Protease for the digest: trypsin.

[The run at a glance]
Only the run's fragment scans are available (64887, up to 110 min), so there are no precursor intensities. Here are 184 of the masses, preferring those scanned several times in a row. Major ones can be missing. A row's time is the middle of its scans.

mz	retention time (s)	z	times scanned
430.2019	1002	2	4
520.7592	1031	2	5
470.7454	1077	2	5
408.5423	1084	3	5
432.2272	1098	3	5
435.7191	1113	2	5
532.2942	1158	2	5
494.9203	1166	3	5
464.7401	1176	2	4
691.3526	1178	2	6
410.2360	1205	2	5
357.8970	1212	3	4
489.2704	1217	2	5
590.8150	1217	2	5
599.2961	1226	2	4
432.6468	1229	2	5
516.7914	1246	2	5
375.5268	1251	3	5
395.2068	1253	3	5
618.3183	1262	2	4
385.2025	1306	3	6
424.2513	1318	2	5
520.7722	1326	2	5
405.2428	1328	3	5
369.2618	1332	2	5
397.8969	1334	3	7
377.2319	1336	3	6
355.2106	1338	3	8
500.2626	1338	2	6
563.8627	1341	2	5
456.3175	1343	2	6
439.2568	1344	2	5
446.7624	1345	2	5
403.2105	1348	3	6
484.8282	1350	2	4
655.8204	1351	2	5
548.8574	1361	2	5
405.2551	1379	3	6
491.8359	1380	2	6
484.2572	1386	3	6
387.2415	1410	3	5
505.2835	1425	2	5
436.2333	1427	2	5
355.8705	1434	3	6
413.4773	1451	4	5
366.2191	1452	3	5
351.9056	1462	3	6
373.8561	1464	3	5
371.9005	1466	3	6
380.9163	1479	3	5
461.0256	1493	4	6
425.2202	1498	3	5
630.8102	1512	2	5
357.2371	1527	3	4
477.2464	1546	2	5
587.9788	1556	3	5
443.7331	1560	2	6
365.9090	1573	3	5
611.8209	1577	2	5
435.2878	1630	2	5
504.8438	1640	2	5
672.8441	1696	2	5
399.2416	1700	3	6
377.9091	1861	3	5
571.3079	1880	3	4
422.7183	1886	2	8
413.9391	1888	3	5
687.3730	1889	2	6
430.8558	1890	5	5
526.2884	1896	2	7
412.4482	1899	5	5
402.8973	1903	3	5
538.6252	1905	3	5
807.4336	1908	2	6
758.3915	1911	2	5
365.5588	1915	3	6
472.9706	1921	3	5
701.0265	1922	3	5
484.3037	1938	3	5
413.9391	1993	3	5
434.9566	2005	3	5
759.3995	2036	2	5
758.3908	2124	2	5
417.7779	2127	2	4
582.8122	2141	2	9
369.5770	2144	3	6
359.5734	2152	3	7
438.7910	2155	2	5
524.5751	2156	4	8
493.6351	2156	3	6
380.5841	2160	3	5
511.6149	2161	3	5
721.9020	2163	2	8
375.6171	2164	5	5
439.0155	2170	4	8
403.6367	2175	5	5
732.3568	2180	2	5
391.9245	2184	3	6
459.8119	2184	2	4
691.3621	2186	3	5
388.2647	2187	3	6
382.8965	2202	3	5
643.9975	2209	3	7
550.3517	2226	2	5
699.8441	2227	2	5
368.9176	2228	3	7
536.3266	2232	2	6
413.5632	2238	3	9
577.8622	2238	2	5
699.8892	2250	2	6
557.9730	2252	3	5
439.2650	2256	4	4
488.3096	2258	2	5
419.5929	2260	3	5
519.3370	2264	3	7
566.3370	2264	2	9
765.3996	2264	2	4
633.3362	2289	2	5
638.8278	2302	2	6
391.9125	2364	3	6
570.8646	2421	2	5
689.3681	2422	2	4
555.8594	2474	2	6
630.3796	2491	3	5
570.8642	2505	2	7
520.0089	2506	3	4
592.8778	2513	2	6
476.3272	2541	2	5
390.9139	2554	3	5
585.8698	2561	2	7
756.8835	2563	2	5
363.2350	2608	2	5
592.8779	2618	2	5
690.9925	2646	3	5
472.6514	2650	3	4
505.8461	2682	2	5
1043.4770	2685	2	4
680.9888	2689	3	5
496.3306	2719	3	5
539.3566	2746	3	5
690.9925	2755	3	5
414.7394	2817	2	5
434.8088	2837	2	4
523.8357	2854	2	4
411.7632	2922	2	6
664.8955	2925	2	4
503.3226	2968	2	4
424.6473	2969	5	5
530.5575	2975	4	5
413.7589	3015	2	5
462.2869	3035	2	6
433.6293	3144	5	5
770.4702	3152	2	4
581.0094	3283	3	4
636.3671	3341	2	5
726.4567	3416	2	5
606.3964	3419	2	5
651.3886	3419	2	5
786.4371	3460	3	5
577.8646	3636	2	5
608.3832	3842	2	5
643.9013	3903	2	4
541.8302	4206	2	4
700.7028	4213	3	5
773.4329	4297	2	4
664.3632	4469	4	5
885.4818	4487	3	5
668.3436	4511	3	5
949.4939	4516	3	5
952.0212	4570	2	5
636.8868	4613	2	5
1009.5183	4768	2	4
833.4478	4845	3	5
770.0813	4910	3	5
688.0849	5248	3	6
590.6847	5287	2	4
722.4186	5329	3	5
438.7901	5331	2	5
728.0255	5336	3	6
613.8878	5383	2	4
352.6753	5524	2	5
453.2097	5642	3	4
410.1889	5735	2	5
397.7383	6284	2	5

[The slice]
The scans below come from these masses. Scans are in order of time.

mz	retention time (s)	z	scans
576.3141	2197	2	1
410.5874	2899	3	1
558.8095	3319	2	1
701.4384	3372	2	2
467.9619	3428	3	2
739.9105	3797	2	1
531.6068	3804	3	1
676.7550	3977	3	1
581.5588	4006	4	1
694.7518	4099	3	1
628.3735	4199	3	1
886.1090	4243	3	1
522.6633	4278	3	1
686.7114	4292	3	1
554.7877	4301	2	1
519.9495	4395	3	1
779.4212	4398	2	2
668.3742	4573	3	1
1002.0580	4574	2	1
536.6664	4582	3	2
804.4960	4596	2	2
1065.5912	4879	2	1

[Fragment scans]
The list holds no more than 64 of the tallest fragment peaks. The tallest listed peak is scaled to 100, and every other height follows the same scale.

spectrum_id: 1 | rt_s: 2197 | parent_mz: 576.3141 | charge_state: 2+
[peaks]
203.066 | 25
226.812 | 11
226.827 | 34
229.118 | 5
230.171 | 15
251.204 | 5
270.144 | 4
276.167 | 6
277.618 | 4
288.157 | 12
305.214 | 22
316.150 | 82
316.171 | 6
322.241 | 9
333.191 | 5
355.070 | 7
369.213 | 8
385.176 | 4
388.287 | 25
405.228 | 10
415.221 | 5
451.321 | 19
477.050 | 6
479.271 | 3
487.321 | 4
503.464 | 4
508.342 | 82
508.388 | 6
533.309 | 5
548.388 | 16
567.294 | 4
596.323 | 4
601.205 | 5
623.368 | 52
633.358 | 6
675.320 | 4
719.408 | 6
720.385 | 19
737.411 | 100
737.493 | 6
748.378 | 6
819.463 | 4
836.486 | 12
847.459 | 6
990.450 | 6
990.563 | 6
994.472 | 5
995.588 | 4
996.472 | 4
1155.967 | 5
Top hit: SDLVNDGK[TMTpro]
Assignment confidence: firm
Peak labels:
* 451.321 = y1
* 508.342 = y2
* 623.368 = y3
* 737.411 = y4
* 369.213 = y4(2+)
* 836.486 = y5
* 203.066 = b2
* 316.150 = b3
* 415.221 = b4
* 719.408 = y4-H2O
* 720.385 = y4-NH3
* 819.463 = y5-NH3
* 288.157 = a3
* 229.118 = int. DL
* 305.214 = tag ion

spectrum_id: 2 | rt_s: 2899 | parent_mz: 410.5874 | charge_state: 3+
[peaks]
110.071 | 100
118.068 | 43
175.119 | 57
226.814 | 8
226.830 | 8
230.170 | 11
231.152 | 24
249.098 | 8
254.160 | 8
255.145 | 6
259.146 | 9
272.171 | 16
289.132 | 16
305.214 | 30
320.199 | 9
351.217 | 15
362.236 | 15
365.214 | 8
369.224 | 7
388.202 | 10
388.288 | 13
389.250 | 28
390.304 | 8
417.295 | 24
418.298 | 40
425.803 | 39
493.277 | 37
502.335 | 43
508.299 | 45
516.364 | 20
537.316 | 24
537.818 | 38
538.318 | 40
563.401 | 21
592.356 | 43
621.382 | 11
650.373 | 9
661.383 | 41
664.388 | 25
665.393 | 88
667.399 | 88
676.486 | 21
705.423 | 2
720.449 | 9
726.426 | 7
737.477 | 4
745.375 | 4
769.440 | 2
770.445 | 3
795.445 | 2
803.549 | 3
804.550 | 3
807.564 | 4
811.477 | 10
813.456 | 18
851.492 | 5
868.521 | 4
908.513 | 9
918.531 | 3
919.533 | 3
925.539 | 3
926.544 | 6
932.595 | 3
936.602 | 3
Top hit: [TMTpro]-GMVLPRPR
Assignment confidence: firm
Peak labels:
* 175.119 = y1
* 272.171 = y2
* 737.477 = y6
* 868.521 = y7
* 362.236 = b1
* 493.277 = b2
* 705.423 = b4
* 254.160 = y2-H2O
* 255.145 = y2-NH3
* 508.299 = y4-NH3
* 621.382 = y5-NH3
* 720.449 = y6-NH3
* 851.492 = y7-NH3
* 351.217 = int. PRP
* 305.214 = tag ion

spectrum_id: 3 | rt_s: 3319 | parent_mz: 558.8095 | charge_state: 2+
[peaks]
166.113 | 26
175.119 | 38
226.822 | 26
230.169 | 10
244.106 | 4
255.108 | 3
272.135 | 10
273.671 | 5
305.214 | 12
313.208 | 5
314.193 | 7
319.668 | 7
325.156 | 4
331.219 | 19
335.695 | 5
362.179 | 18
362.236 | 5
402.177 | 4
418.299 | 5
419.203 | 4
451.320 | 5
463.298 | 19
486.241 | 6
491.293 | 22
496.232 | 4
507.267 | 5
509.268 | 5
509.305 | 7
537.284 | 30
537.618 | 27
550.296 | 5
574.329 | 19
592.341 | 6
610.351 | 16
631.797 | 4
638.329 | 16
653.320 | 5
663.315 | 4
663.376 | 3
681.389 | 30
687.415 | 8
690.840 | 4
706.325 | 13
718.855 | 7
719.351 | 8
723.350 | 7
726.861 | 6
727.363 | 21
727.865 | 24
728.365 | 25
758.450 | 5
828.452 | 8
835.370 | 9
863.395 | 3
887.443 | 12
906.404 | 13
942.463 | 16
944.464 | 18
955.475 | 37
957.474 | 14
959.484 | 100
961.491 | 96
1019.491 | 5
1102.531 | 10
Top hit: [TMTpro]-GFTAFNR
Assignment confidence: firm
Peak labels:
* 175.119 = y1
* 507.267 = y4
* 362.236 = b1
* 509.305 = b2
* 610.351 = b3
* 681.389 = b4
* 828.452 = b5
* 272.135 = y2-NH3
* 419.203 = y3-NH3
* 491.293 = b2-H2O
* 592.341 = b3-H2O
* 663.376 = b4-H2O
* 550.296 = parent-NH3(2+)
* 305.214 = tag ion

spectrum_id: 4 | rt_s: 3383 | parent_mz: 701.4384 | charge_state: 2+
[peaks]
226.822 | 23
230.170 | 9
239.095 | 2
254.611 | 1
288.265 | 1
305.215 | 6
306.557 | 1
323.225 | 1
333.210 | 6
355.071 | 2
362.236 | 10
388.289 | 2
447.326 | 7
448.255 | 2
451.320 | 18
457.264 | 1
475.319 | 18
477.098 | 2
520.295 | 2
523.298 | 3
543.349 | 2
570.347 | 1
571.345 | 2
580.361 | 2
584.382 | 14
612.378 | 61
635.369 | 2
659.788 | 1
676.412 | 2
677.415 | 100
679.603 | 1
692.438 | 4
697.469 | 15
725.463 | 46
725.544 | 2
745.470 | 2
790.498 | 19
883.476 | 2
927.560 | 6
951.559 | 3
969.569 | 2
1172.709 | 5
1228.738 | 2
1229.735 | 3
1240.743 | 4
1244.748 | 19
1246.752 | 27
Top hit: [TMTpro]-GLHLPEK[TMTpro]
Assignment confidence: firm
Peak labels:
* 451.320 = y1
* 580.361 = y2
* 677.415 = y3
* 790.498 = y4
* 927.560 = y5
* 362.236 = b1
* 475.319 = b2
* 612.378 = b3
* 725.463 = b4
* 951.559 = b6
* 447.326 = a2
* 584.382 = a3
* 697.469 = a4
* 692.438 = parent-H2O(2+)
* 305.215 = tag ion

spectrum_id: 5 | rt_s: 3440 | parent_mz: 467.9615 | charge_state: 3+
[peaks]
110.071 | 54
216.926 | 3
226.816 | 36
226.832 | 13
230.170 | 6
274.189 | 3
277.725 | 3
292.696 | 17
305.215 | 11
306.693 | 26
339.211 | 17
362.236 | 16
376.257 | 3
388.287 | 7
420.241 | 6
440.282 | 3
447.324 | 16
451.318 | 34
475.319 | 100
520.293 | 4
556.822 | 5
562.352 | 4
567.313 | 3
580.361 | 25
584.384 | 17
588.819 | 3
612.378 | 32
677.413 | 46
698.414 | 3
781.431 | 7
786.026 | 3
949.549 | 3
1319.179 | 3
Same neutral mass as scan 4, at another charge. The peaks in common include that scan's b1, b2, b3, y1, y2 and y3.
Top hit: [TMTpro]-GLHLPEK[TMTpro]
Assignment confidence: firm
Peak labels:
* 451.318 = y1
* 580.361 = y2
* 677.413 = y3
* 339.211 = y3(2+)
* 362.236 = b1
* 475.319 = b2
* 612.378 = b3
* 306.693 = b3(2+)
* 562.352 = y2-H2O
* 447.324 = a2
* 584.384 = a3
* 110.071 = imm(H)
* 305.215 = tag ion

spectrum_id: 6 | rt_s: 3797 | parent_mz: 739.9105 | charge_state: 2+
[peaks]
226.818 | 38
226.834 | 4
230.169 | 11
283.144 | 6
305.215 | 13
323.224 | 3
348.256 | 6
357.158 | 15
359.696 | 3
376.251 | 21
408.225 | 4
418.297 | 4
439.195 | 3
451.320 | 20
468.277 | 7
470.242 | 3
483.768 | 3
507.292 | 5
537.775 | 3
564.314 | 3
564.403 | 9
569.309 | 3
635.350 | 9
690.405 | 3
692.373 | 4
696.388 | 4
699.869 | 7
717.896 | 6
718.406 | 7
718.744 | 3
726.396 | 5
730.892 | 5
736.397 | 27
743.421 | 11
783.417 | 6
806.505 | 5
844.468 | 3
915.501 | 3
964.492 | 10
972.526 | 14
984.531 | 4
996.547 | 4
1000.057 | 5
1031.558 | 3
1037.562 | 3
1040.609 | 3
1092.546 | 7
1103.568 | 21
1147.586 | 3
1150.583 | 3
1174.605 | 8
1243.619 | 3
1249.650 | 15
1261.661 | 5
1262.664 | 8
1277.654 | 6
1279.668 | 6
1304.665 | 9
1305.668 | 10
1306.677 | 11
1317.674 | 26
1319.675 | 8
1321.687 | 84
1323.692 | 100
Top hit: [TMTpro]-AMGATPMQIVR
Assignment confidence: firm
Peak labels:
* 743.421 = y6
* 844.468 = y7
* 915.501 = y8
* 972.526 = y9
* 1103.568 = y10
* 376.251 = b1
* 507.292 = b2
* 564.314 = b3
* 635.350 = b4
* 736.397 = b5
* 964.492 = b7
* 1092.546 = b8
* 726.396 = y6-NH3
* 348.256 = a1
* 357.158 = int. PMQ
* 470.242 = int. PMQI
* 569.309 = int. PMQIV
* 305.215 = tag ion

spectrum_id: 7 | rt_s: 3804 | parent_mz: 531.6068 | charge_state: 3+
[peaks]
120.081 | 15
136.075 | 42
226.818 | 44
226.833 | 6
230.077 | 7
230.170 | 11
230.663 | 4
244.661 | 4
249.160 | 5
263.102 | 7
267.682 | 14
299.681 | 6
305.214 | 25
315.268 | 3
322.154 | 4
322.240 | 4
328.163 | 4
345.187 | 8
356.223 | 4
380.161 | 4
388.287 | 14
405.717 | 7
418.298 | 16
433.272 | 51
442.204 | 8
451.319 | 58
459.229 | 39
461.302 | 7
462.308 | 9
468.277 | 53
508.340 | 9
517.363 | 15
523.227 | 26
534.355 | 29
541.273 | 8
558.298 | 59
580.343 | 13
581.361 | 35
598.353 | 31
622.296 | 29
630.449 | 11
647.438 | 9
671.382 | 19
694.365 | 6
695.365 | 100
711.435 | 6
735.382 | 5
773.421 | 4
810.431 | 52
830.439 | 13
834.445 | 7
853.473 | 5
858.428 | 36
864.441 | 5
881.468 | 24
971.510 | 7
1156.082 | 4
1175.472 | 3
Top hit: [TMTpro]-QFDYLVNSM[Oxidation]R
Assignment confidence: firm
Peak labels:
* 322.154 = y2
* 523.227 = y4
* 622.296 = y5
* 735.382 = y6
* 433.272 = b1
* 580.343 = b2
* 695.365 = b3
* 858.428 = b4
* 971.510 = b5
* 345.187 = y3-CH4SO
* 459.229 = y4-CH4SO
* 558.298 = y5-CH4SO
* 671.382 = y6-CH4SO
* 834.445 = y7-CH4SO
* 830.439 = a4
* 120.081 = imm(F)
* 136.075 = imm(Y)
* 305.214 = tag ion

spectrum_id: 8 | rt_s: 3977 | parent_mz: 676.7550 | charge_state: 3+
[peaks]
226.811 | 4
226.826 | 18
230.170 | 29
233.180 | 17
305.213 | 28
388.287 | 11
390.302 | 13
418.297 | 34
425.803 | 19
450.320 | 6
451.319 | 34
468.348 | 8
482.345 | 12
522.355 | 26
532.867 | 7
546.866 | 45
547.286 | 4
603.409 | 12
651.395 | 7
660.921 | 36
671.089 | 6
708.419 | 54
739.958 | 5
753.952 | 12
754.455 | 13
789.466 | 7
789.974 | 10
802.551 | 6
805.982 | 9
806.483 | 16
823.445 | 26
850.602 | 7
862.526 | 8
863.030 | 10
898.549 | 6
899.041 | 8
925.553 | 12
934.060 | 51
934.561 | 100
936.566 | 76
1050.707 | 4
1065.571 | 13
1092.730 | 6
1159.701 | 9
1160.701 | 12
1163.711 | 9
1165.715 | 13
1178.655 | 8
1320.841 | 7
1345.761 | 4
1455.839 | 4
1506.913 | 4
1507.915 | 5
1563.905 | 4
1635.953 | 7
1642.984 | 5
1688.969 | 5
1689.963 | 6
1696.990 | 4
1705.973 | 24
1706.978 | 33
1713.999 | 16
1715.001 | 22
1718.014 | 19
Top hit: [TMTpro]-IK[TMTpro]IEIDGEAK[TMTpro]
Assignment confidence: firm
Peak labels:
* 451.319 = y1
* 522.355 = y2
* 651.395 = y3
* 708.419 = y4
* 823.445 = y5
* 1065.571 = y7
* 1178.655 = y8
* 805.982 = y9(2+)
* 418.297 = b1
* 850.602 = b2
* 425.803 = b2(2+)
* 482.345 = b3(2+)
* 1092.730 = b4
* 546.866 = b4(2+)
* 603.409 = b5(2+)
* 1320.841 = b6
* 660.921 = b6(2+)
* 753.952 = b8(2+)
* 789.466 = b9(2+)
* 390.302 = a1
* 305.213 = tag ion
* 754.455 = b8(2+) iso1
* 789.974 = b9(2+) iso1
* 806.483 = y9(2+) iso1

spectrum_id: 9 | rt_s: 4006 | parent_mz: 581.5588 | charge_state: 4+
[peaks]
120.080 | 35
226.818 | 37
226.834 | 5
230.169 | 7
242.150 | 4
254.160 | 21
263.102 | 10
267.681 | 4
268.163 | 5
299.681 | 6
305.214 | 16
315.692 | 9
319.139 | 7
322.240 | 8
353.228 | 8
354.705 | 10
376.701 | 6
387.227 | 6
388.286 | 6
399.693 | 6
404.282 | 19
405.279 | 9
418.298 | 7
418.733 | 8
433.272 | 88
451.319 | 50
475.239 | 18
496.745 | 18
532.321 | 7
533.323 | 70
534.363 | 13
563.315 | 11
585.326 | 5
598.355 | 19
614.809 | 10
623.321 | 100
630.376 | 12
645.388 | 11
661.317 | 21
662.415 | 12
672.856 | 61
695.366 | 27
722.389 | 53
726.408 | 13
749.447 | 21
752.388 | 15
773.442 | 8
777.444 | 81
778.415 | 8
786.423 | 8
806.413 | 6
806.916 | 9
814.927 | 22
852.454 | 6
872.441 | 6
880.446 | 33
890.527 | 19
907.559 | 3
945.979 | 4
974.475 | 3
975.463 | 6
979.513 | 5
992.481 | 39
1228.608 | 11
Top hit: [TMTpro]-QFDGQVVPRPPHWGGWR
Assignment confidence: firm
Peak labels:
* 475.239 = y4
* 661.317 = y5
* 399.693 = y6(2+)
* 992.481 = y8
* 496.745 = y8(2+)
* 623.321 = y10(2+)
* 672.856 = y11(2+)
* 722.389 = y12(2+)
* 786.423 = y13(2+)
* 814.927 = y14(2+)
* 872.441 = y15(2+)
* 945.979 = y16(2+)
* 433.272 = b1
* 695.366 = b3
* 752.388 = b4
* 880.446 = b5
* 979.513 = b6
* 975.463 = y8-NH3
* 1228.608 = y10-NH3
* 614.809 = y10-NH3(2+)
* 806.413 = y14-NH3(2+)
* 563.315 = b2-NH3
* 405.279 = a1
* 852.454 = a5
* 254.160 = int. PR
* 263.102 = int. FD
* 353.228 = int. VPR
* 585.326 = int. PRPPH
* 120.080 = imm(F)
* 305.214 = tag ion
* 806.916 = y14-NH3(2+) iso1
Another precursor seems to contribute: [TMTpro]-VEPFLQQM[Oxidation]K[TMTpro], 3+, precursor 582.00. Ions: y1 451.319, b2 533.323, y2 598.355, b3 630.376, y3 726.408, b4 777.444, b5 890.527

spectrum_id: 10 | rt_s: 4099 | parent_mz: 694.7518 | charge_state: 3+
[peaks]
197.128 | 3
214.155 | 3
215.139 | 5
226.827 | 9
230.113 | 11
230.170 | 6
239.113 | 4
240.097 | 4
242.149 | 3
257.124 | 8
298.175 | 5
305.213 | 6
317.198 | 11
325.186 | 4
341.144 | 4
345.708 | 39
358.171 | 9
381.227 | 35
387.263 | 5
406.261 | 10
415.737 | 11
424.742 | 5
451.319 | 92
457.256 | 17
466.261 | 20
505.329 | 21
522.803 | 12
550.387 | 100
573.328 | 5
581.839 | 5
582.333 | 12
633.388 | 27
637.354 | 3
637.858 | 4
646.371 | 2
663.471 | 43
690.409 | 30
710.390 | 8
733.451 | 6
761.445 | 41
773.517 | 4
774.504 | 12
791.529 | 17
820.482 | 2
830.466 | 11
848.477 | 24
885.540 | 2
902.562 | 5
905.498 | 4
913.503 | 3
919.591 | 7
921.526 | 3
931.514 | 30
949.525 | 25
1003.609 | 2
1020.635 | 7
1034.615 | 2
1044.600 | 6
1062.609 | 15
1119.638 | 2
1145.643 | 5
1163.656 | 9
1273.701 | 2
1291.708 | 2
Top hit: [TMTpro]-TVQGASTLTQQLVK[TMTpro]
Assignment confidence: firm
Peak labels:
* 451.319 = y1
* 550.387 = y2
* 663.471 = y3
* 791.529 = y4
* 919.591 = y5
* 1020.635 = y6
* 406.261 = b1
* 505.329 = b2
* 633.388 = b3
* 690.409 = b4
* 761.445 = b5
* 848.477 = b6
* 949.525 = b7
* 1062.609 = b8
* 1163.656 = b9
* 1291.708 = b10
* 773.517 = y4-H2O
* 774.504 = y4-NH3
* 902.562 = y5-NH3
* 1003.609 = y6-NH3
* 830.466 = b6-H2O
* 931.514 = b7-H2O
* 1044.600 = b8-H2O
* 1145.643 = b9-H2O
* 1273.701 = b10-H2O
* 733.451 = a5
* 820.482 = a6
* 921.526 = a7
* 1034.615 = a8
* 197.128 = int. TL-H2O
* 214.155 = int. QL-CO
* 215.139 = int. TL
* 230.113 = int. TQ
* 242.149 = int. QL
* 257.124 = int. QQ
* 358.171 = int. TQQ
* 305.213 = tag ion

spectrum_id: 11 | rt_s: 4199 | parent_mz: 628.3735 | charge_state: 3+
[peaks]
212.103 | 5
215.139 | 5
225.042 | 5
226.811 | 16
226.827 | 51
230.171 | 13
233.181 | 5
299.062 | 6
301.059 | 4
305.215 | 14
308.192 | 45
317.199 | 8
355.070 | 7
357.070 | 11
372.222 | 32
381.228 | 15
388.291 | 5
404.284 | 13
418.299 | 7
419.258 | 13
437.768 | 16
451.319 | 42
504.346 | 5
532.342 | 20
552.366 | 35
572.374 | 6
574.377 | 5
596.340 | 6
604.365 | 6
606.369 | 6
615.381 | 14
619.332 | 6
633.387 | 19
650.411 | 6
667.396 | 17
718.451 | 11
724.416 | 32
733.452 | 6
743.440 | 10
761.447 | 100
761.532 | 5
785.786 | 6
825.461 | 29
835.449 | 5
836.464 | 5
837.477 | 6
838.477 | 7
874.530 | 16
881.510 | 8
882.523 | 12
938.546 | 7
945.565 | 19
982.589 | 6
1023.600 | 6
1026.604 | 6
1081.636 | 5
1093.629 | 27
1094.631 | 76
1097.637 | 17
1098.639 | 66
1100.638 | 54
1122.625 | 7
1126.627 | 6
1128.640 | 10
Top hit: [TMTpro]-NLTQIALTGDTK[TMTpro]
Assignment confidence: firm
Peak labels:
* 451.319 = y1
* 552.366 = y2
* 667.396 = y3
* 724.416 = y4
* 825.461 = y5
* 938.546 = y6
* 419.258 = b1
* 532.342 = b2
* 633.387 = b3
* 761.447 = b4
* 874.530 = b5
* 945.565 = b6
* 615.381 = b3-H2O
* 743.440 = b4-H2O
* 504.346 = a2
* 733.452 = a4
* 305.215 = tag ion

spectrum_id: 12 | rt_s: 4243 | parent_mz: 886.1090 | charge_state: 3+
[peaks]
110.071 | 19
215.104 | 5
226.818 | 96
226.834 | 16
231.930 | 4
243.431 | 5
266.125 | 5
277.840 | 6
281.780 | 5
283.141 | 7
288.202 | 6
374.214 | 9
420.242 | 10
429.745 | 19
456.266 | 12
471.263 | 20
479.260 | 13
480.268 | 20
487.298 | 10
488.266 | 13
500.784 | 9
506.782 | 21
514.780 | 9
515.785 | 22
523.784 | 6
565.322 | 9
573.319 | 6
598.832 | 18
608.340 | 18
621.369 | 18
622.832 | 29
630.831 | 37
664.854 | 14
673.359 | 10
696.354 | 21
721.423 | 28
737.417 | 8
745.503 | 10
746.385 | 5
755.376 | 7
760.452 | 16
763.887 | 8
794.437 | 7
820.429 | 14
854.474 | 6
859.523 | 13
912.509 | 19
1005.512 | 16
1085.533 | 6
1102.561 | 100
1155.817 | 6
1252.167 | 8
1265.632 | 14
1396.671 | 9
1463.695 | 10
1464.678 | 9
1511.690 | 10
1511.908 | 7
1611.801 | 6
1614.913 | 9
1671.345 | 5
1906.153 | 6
Top hit: [TMTpro]-ATMLH[Oxidation]TAVDMYPGQFGEIGAAR
Assignment confidence: speculative
Alternatives: [TMTpro]-ATMLHTAVDM[Oxidation]YPGQFGEIGAAR - speculative
Peak labels (top candidate):
* 374.214 = y4
* 487.298 = y5
* 673.359 = y7
* 820.429 = y8
* 1005.512 = y10
* 1102.561 = y11
* 1265.632 = y12
* 1396.671 = y13
* 1511.690 = y14
* 608.340 = b3
* 721.423 = b4
* 488.266 = b6(2+)
* 523.784 = b7(2+)
* 573.319 = b8(2+)
* 630.831 = b9(2+)
* 696.354 = b10(2+)
* 479.260 = b6-H2O(2+)
* 514.780 = b7-H2O(2+)
* 215.104 = int. VD
* 283.141 = int. PGQ
* 110.071 = imm(H)

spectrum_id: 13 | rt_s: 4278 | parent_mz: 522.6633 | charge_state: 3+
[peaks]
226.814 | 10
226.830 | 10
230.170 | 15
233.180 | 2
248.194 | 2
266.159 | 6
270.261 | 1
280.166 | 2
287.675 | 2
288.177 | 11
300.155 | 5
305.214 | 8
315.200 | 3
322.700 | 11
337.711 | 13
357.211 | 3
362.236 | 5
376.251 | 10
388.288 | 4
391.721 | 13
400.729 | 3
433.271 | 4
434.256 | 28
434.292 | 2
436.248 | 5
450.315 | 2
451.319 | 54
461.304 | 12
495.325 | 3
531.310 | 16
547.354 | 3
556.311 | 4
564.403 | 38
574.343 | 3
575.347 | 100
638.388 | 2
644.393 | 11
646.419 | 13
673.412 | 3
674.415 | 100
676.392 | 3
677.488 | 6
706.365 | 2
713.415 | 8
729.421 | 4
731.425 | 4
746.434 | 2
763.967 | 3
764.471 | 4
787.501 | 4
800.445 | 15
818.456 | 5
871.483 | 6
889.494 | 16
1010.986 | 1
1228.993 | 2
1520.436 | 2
Top hit: [TMTpro]-EPLSSAILK[TMTpro]
Assignment confidence: firm
Peak labels:
* 451.319 = y1
* 564.403 = y2
* 677.488 = y3
* 434.256 = b1
* 531.310 = b2
* 644.393 = b3
* 731.425 = b4
* 818.456 = b5
* 889.494 = b6
* 434.292 = y1-NH3
* 713.415 = b4-H2O
* 800.445 = b5-H2O
* 871.483 = b6-H2O
* 305.214 = tag ion

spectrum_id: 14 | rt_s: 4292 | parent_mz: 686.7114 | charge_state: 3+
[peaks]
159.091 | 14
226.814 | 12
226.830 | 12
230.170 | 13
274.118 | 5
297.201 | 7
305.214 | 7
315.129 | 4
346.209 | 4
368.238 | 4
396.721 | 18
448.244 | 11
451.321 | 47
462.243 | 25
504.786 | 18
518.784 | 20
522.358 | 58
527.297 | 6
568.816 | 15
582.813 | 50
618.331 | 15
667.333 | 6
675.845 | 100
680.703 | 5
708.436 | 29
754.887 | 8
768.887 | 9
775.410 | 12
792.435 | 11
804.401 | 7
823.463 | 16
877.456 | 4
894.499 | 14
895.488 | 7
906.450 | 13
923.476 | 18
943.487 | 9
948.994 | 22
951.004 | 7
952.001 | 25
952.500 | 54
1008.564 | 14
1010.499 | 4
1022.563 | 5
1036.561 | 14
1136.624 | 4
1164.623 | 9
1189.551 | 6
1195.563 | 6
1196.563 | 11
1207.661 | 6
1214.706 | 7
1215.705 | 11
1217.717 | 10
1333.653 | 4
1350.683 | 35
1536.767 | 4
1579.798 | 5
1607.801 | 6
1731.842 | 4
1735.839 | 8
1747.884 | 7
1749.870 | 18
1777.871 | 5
Top hit: [TMTpro]-RMAEMIQADWAK[TMTpro]
Assignment confidence: firm
Peak labels:
* 451.321 = y1
* 522.358 = y2
* 708.436 = y3
* 823.463 = y4
* 894.499 = y5
* 1022.563 = y6
* 792.435 = b4
* 396.721 = b4(2+)
* 923.476 = b5
* 462.243 = b5(2+)
* 1036.561 = b6
* 518.784 = b6(2+)
* 1164.623 = b7
* 582.813 = b7(2+)
* 618.331 = b8(2+)
* 1350.683 = b9
* 675.845 = b9(2+)
* 1536.767 = b10
* 768.887 = b10(2+)
* 1607.801 = b11
* 804.401 = b11(2+)
* 346.209 = y3-NH3(2+)
* 1579.798 = y11-H2O
* 775.410 = b4-NH3
* 906.450 = b5-NH3
* 1333.653 = b9-NH3
* 667.333 = b9-NH3(2+)
* 1008.564 = a6
* 1136.624 = a7
* 680.703 = parent-H2O(3+)
* 315.129 = int. QAD
* 159.091 = imm(W)
* 305.214 = tag ion

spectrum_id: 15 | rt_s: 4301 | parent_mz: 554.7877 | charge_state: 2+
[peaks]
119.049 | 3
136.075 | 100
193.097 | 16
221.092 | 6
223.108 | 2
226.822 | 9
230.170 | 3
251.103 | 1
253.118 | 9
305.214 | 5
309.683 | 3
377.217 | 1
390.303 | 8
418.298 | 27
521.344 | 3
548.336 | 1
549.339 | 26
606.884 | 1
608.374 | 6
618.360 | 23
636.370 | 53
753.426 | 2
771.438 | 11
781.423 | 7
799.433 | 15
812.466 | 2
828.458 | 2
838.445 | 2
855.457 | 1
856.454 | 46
Top hit: [TMTpro]-LMSYGYA
Assignment confidence: firm
Peak labels:
* 253.118 = y2
* 418.298 = b1
* 549.339 = b2
* 636.370 = b3
* 799.433 = b4
* 856.454 = b5
* 618.360 = b3-H2O
* 781.423 = b4-H2O
* 838.445 = b5-H2O
* 390.303 = a1
* 521.344 = a2
* 608.374 = a3
* 771.438 = a4
* 828.458 = a5
* 193.097 = int. YG-CO
* 221.092 = int. YG
* 223.108 = int. SY-CO
* 251.103 = int. SY
* 136.075 = imm(Y)
* 305.214 = tag ion

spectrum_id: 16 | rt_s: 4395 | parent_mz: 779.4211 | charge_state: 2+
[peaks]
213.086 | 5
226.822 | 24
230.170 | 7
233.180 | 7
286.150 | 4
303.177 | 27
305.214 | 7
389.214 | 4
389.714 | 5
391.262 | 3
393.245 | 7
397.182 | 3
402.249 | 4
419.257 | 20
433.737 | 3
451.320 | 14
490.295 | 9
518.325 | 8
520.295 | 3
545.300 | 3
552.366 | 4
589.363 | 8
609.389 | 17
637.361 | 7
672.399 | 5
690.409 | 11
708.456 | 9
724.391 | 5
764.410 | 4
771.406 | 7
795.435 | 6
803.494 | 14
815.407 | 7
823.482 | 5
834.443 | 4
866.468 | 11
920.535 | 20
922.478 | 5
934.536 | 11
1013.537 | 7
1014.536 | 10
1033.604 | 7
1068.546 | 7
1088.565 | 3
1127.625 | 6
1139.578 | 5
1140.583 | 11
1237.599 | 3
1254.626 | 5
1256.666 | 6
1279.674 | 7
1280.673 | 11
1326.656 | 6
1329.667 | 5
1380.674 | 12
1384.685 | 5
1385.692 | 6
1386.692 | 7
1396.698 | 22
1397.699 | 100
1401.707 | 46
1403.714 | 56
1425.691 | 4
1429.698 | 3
Top hit: [TMTpro]-NAFSAAFLEQR
Assignment confidence: firm
Peak labels:
* 303.177 = y2
* 545.300 = y4
* 834.443 = y7
* 1068.546 = y9
* 1139.578 = y10
* 419.257 = b1
* 490.295 = b2
* 637.361 = b3
* 724.391 = b4
* 795.435 = b5
* 866.468 = b6
* 1013.537 = b7
* 286.150 = y2-NH3
* 391.262 = a1
* 305.214 = tag ion
Another precursor seems to contribute: [TMTpro]-NVATLMVMDHPDVGTK[TMTpro], 3+, precursor 779.42. Ions: y1 451.320, b2 518.325, y2 552.366, b3 589.363, y3 609.389, b4 690.409, y4 708.456, b5 803.494, y5 823.482, y6 920.535, b6 934.536, b7 1033.604, b9 1279.674

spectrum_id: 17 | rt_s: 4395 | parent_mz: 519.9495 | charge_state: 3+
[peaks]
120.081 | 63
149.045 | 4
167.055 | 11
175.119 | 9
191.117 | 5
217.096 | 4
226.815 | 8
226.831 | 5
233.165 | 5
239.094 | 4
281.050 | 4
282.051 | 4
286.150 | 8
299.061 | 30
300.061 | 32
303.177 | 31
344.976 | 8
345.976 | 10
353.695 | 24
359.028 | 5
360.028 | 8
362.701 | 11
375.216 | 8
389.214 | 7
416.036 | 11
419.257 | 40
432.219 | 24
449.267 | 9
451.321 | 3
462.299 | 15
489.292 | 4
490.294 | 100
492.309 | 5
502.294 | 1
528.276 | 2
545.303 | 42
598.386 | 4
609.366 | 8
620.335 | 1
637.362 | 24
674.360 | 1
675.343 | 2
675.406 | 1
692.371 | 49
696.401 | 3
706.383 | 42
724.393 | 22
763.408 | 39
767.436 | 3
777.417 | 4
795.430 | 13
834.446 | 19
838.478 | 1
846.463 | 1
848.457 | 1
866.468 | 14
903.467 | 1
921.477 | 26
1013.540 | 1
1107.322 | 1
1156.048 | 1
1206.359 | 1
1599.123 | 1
Same neutral mass as scan 16, at another charge and at about the same time. Shared peaks include that scan's b3, b4, b5, b6, b7, y2, y4 and y7.
Top hit: [TMTpro]-NAFSAAFLEQR
Assignment confidence: firm
Peak labels:
* 175.119 = y1
* 303.177 = y2
* 432.219 = y3
* 545.303 = y4
* 692.371 = y5
* 763.408 = y6
* 834.446 = y7
* 921.477 = y8
* 419.257 = b1
* 490.294 = b2
* 637.362 = b3
* 724.393 = b4
* 795.430 = b5
* 866.468 = b6
* 1013.540 = b7
* 286.150 = y2-NH3
* 528.276 = y4-NH3
* 674.360 = y5-H2O
* 675.343 = y5-NH3
* 903.467 = y8-H2O
* 620.335 = b3-NH3
* 706.383 = b4-H2O
* 777.417 = b5-H2O
* 848.457 = b6-H2O
* 462.299 = a2
* 609.366 = a3
* 696.401 = a4
* 767.436 = a5
* 838.478 = a6
* 120.081 = imm(F)

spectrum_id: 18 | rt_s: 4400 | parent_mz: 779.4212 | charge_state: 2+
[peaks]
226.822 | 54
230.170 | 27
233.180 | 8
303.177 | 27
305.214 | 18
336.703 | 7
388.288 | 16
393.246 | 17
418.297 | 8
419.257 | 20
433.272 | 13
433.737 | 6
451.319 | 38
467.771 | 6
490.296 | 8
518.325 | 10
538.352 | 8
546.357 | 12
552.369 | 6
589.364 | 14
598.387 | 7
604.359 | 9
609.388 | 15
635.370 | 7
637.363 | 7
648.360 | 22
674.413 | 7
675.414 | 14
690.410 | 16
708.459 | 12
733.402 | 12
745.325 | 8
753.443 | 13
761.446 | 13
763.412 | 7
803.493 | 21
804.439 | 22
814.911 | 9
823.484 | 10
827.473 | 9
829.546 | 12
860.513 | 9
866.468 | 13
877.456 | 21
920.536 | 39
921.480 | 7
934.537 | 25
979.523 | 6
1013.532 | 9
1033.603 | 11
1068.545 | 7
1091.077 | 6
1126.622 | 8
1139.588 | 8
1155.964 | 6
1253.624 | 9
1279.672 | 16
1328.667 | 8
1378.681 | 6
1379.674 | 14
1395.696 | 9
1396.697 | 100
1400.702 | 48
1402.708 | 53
The same precursor as scan 16 and at about the same time. The peaks in common include scan 16's b1, b2, b3, b6, b7, y2, y9 and y10.
Top hit: [TMTpro]-NAFSAAFLEQR
Assignment confidence: good
Peak labels:
* 303.177 = y2
* 763.412 = y6
* 921.480 = y8
* 1068.545 = y9
* 1139.588 = y10
* 419.257 = b1
* 490.296 = b2
* 637.363 = b3
* 866.468 = b6
* 1013.532 = b7
* 1126.622 = b8
* 305.214 = tag ion
Another precursor seems to contribute: [TMTpro]-NVATLMVMDHPDVGTK[TMTpro], 3+, precursor 779.42. Ions: y1 451.319, b2 518.325, y2 552.369, b3 589.364, y3 609.388, b4 690.410, y4 708.459, b5 803.493, y5 823.484, y6 920.536, b6 934.537, b7 1033.603, b9 1279.672

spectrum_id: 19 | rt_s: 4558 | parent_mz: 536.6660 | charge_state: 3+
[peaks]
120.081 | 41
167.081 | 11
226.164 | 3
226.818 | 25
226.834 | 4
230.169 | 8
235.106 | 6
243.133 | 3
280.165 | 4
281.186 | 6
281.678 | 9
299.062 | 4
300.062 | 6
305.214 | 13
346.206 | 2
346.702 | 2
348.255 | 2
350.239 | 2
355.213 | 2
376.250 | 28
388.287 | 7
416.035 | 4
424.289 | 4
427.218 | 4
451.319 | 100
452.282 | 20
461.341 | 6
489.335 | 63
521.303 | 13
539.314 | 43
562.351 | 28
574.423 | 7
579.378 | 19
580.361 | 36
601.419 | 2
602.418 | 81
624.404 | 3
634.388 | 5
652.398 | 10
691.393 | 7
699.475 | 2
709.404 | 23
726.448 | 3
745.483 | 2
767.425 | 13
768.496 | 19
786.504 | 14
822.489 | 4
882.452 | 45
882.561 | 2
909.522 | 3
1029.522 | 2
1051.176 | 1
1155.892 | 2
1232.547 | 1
Top hit: [TMTpro]-ALLPSLEEK[TMTpro]
Assignment confidence: firm
Peak labels:
* 451.319 = y1
* 226.164 = y1(2+)
* 580.361 = y2
* 709.404 = y3
* 822.489 = y4
* 909.522 = y5
* 376.250 = b1
* 489.335 = b2
* 602.418 = b3
* 699.475 = b4
* 786.504 = b5
* 562.351 = y2-H2O
* 281.678 = y2-H2O(2+)
* 691.393 = y3-H2O
* 768.496 = b5-H2O
* 348.255 = a1
* 461.341 = a2
* 574.423 = a3
* 243.133 = int. LE
* 427.218 = int. PSLE
* 305.214 = tag ion

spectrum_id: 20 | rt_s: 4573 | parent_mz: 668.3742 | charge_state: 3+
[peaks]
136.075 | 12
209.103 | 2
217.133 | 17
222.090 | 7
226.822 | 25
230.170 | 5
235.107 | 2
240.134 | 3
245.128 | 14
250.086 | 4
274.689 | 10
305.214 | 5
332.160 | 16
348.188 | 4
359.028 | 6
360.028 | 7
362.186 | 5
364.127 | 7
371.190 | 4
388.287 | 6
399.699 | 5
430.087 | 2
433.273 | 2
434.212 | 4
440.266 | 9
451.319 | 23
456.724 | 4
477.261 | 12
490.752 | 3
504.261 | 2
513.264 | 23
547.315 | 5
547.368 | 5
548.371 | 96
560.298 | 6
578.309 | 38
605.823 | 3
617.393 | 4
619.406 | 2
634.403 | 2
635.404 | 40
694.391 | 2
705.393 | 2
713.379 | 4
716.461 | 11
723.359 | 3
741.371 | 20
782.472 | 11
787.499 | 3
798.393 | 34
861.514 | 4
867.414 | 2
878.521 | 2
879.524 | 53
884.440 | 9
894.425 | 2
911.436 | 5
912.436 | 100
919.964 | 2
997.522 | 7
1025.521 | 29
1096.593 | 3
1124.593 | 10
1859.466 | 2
Top hit: [TMTpro]-GDTYGNLVPFSPK[TMTpro]
Assignment confidence: firm
Peak labels:
* 451.319 = y1
* 548.371 = y2
* 274.689 = y2(2+)
* 635.404 = y3
* 782.472 = y4
* 879.524 = y5
* 440.266 = y5(2+)
* 477.261 = b2
* 578.309 = b3
* 741.371 = b4
* 798.393 = b5
* 912.436 = b6
* 1025.521 = b7
* 1124.593 = b8
* 617.393 = y3-H2O
* 861.514 = y5-H2O
* 560.298 = b3-H2O
* 723.359 = b4-H2O
* 894.425 = b6-H2O
* 713.379 = a4
* 884.440 = a6
* 997.522 = a7
* 1096.593 = a8
* 217.133 = int. PF-CO
* 235.107 = int. FS
* 245.128 = int. PF
* 332.160 = int. PFS
* 136.075 = imm(Y)
* 305.214 = tag ion

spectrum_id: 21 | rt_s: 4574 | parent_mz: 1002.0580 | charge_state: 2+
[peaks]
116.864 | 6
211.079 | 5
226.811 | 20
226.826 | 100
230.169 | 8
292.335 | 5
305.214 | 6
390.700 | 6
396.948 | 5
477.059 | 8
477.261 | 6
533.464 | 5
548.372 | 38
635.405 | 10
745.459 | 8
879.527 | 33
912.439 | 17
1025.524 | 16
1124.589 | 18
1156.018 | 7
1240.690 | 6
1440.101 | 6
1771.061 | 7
Same neutral mass as scan 20, in a different charge state and at about the same time. Recurring here: scan 20's b2, b6, b7, b8, y2, y3 and y5.
Top hit: [TMTpro]-GDTYGNLVPFSPK[TMTpro]
Assignment confidence: firm
Peak labels:
* 548.372 = y2
* 635.405 = y3
* 879.527 = y5
* 477.261 = b2
* 912.439 = b6
* 1025.524 = b7
* 1124.589 = b8
* 305.214 = tag ion

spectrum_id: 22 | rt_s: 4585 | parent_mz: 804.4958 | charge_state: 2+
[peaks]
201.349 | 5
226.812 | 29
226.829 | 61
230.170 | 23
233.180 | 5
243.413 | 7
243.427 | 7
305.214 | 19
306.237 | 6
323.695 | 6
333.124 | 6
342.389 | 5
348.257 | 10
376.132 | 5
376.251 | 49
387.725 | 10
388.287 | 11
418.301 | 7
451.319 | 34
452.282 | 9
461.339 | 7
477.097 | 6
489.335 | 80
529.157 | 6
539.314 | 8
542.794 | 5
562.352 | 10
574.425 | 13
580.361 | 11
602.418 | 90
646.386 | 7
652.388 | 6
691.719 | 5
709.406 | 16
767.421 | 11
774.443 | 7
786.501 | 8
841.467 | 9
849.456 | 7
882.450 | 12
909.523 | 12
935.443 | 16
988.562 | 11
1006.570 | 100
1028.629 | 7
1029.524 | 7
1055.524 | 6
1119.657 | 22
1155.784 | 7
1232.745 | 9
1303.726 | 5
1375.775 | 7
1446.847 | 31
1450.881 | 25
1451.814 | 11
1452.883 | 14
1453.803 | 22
Same neutral mass as scan 19, at another charge and at about the same time. Recurring here: that scan's b1, b2, b3, b5, y1, y2, y3 and y5.
Top hit: [TMTpro]-ALLPSLEEK[TMTpro]
Assignment confidence: firm
Peak labels:
* 451.319 = y1
* 580.361 = y2
* 709.406 = y3
* 909.523 = y5
* 1006.570 = y6
* 1119.657 = y7
* 1232.745 = y8
* 376.251 = b1
* 489.335 = b2
* 602.418 = b3
* 786.501 = b5
* 1028.629 = b7
* 562.352 = y2-H2O
* 988.562 = y6-H2O
* 348.257 = a1
* 461.339 = a2
* 574.425 = a3
* 305.214 = tag ion
Another precursor seems to contribute: [TMTpro]-FSIDDFQK[TMTpro], 2+, precursor 804.45. Ions: b2 539.314, b4 767.421, y4 841.467, b5 882.450, b6 1029.524

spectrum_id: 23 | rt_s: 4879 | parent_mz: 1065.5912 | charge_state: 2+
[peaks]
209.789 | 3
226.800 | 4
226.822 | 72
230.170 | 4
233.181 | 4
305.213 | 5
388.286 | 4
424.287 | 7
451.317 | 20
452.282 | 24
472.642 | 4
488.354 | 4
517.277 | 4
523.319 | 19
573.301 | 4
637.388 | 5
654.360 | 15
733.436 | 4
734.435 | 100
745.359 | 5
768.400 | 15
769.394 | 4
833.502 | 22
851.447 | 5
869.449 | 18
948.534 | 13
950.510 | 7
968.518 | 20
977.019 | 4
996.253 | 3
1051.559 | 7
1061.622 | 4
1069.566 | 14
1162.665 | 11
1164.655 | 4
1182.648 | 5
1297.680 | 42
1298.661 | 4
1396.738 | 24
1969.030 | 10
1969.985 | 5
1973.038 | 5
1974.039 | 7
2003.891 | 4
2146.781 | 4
Top hit: [TMTpro]-FAMNTVTLDVPGEK[TMTpro]
Assignment confidence: firm
Peak labels:
* 451.317 = y1
* 637.388 = y3
* 734.435 = y4
* 833.502 = y5
* 948.534 = y6
* 1061.622 = y7
* 1162.665 = y8
* 452.282 = b1
* 523.319 = b2
* 654.360 = b3
* 768.400 = b4
* 869.449 = b5
* 968.518 = b6
* 1069.566 = b7
* 1182.648 = b8
* 1297.680 = b9
* 1396.738 = b10
* 851.447 = b5-H2O
* 950.510 = b6-H2O
* 1051.559 = b7-H2O
* 424.287 = a1
* 305.213 = tag ion

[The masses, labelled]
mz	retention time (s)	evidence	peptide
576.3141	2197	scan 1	SDLVNDGK[TMTpro]
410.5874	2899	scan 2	[TMTpro]-GMVLPRPR
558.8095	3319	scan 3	[TMTpro]-GFTAFNR
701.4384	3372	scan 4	[TMTpro]-GLHLPEK[TMTpro]
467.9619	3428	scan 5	[TMTpro]-GLHLPEK[TMTpro]
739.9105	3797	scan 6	[TMTpro]-AMGATPMQIVR
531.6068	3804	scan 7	[TMTpro]-QFDYLVNSM[Oxidation]R
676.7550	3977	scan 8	[TMTpro]-IK[TMTpro]IEIDGEAK[TMTpro]
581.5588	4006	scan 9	[TMTpro]-QFDGQVVPRPPHWGGWR
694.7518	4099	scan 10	[TMTpro]-TVQGASTLTQQLVK[TMTpro]
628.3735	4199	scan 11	[TMTpro]-NLTQIALTGDTK[TMTpro]
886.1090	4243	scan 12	[TMTpro]-ATMLH[Oxidation]TAVDMYPGQFGEIGAAR (only a guess)
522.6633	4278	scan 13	[TMTpro]-EPLSSAILK[TMTpro]
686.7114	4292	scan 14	[TMTpro]-RMAEMIQADWAK[TMTpro]
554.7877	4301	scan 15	[TMTpro]-LMSYGYA
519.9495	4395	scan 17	[TMTpro]-NAFSAAFLEQR
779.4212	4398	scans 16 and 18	[TMTpro]-NAFSAAFLEQR
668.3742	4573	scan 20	[TMTpro]-GDTYGNLVPFSPK[TMTpro]
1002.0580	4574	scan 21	[TMTpro]-GDTYGNLVPFSPK[TMTpro]
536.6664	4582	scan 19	[TMTpro]-ALLPSLEEK[TMTpro]
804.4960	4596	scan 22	[TMTpro]-ALLPSLEEK[TMTpro]
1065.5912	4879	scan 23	[TMTpro]-FAMNTVTLDVPGEK[TMTpro]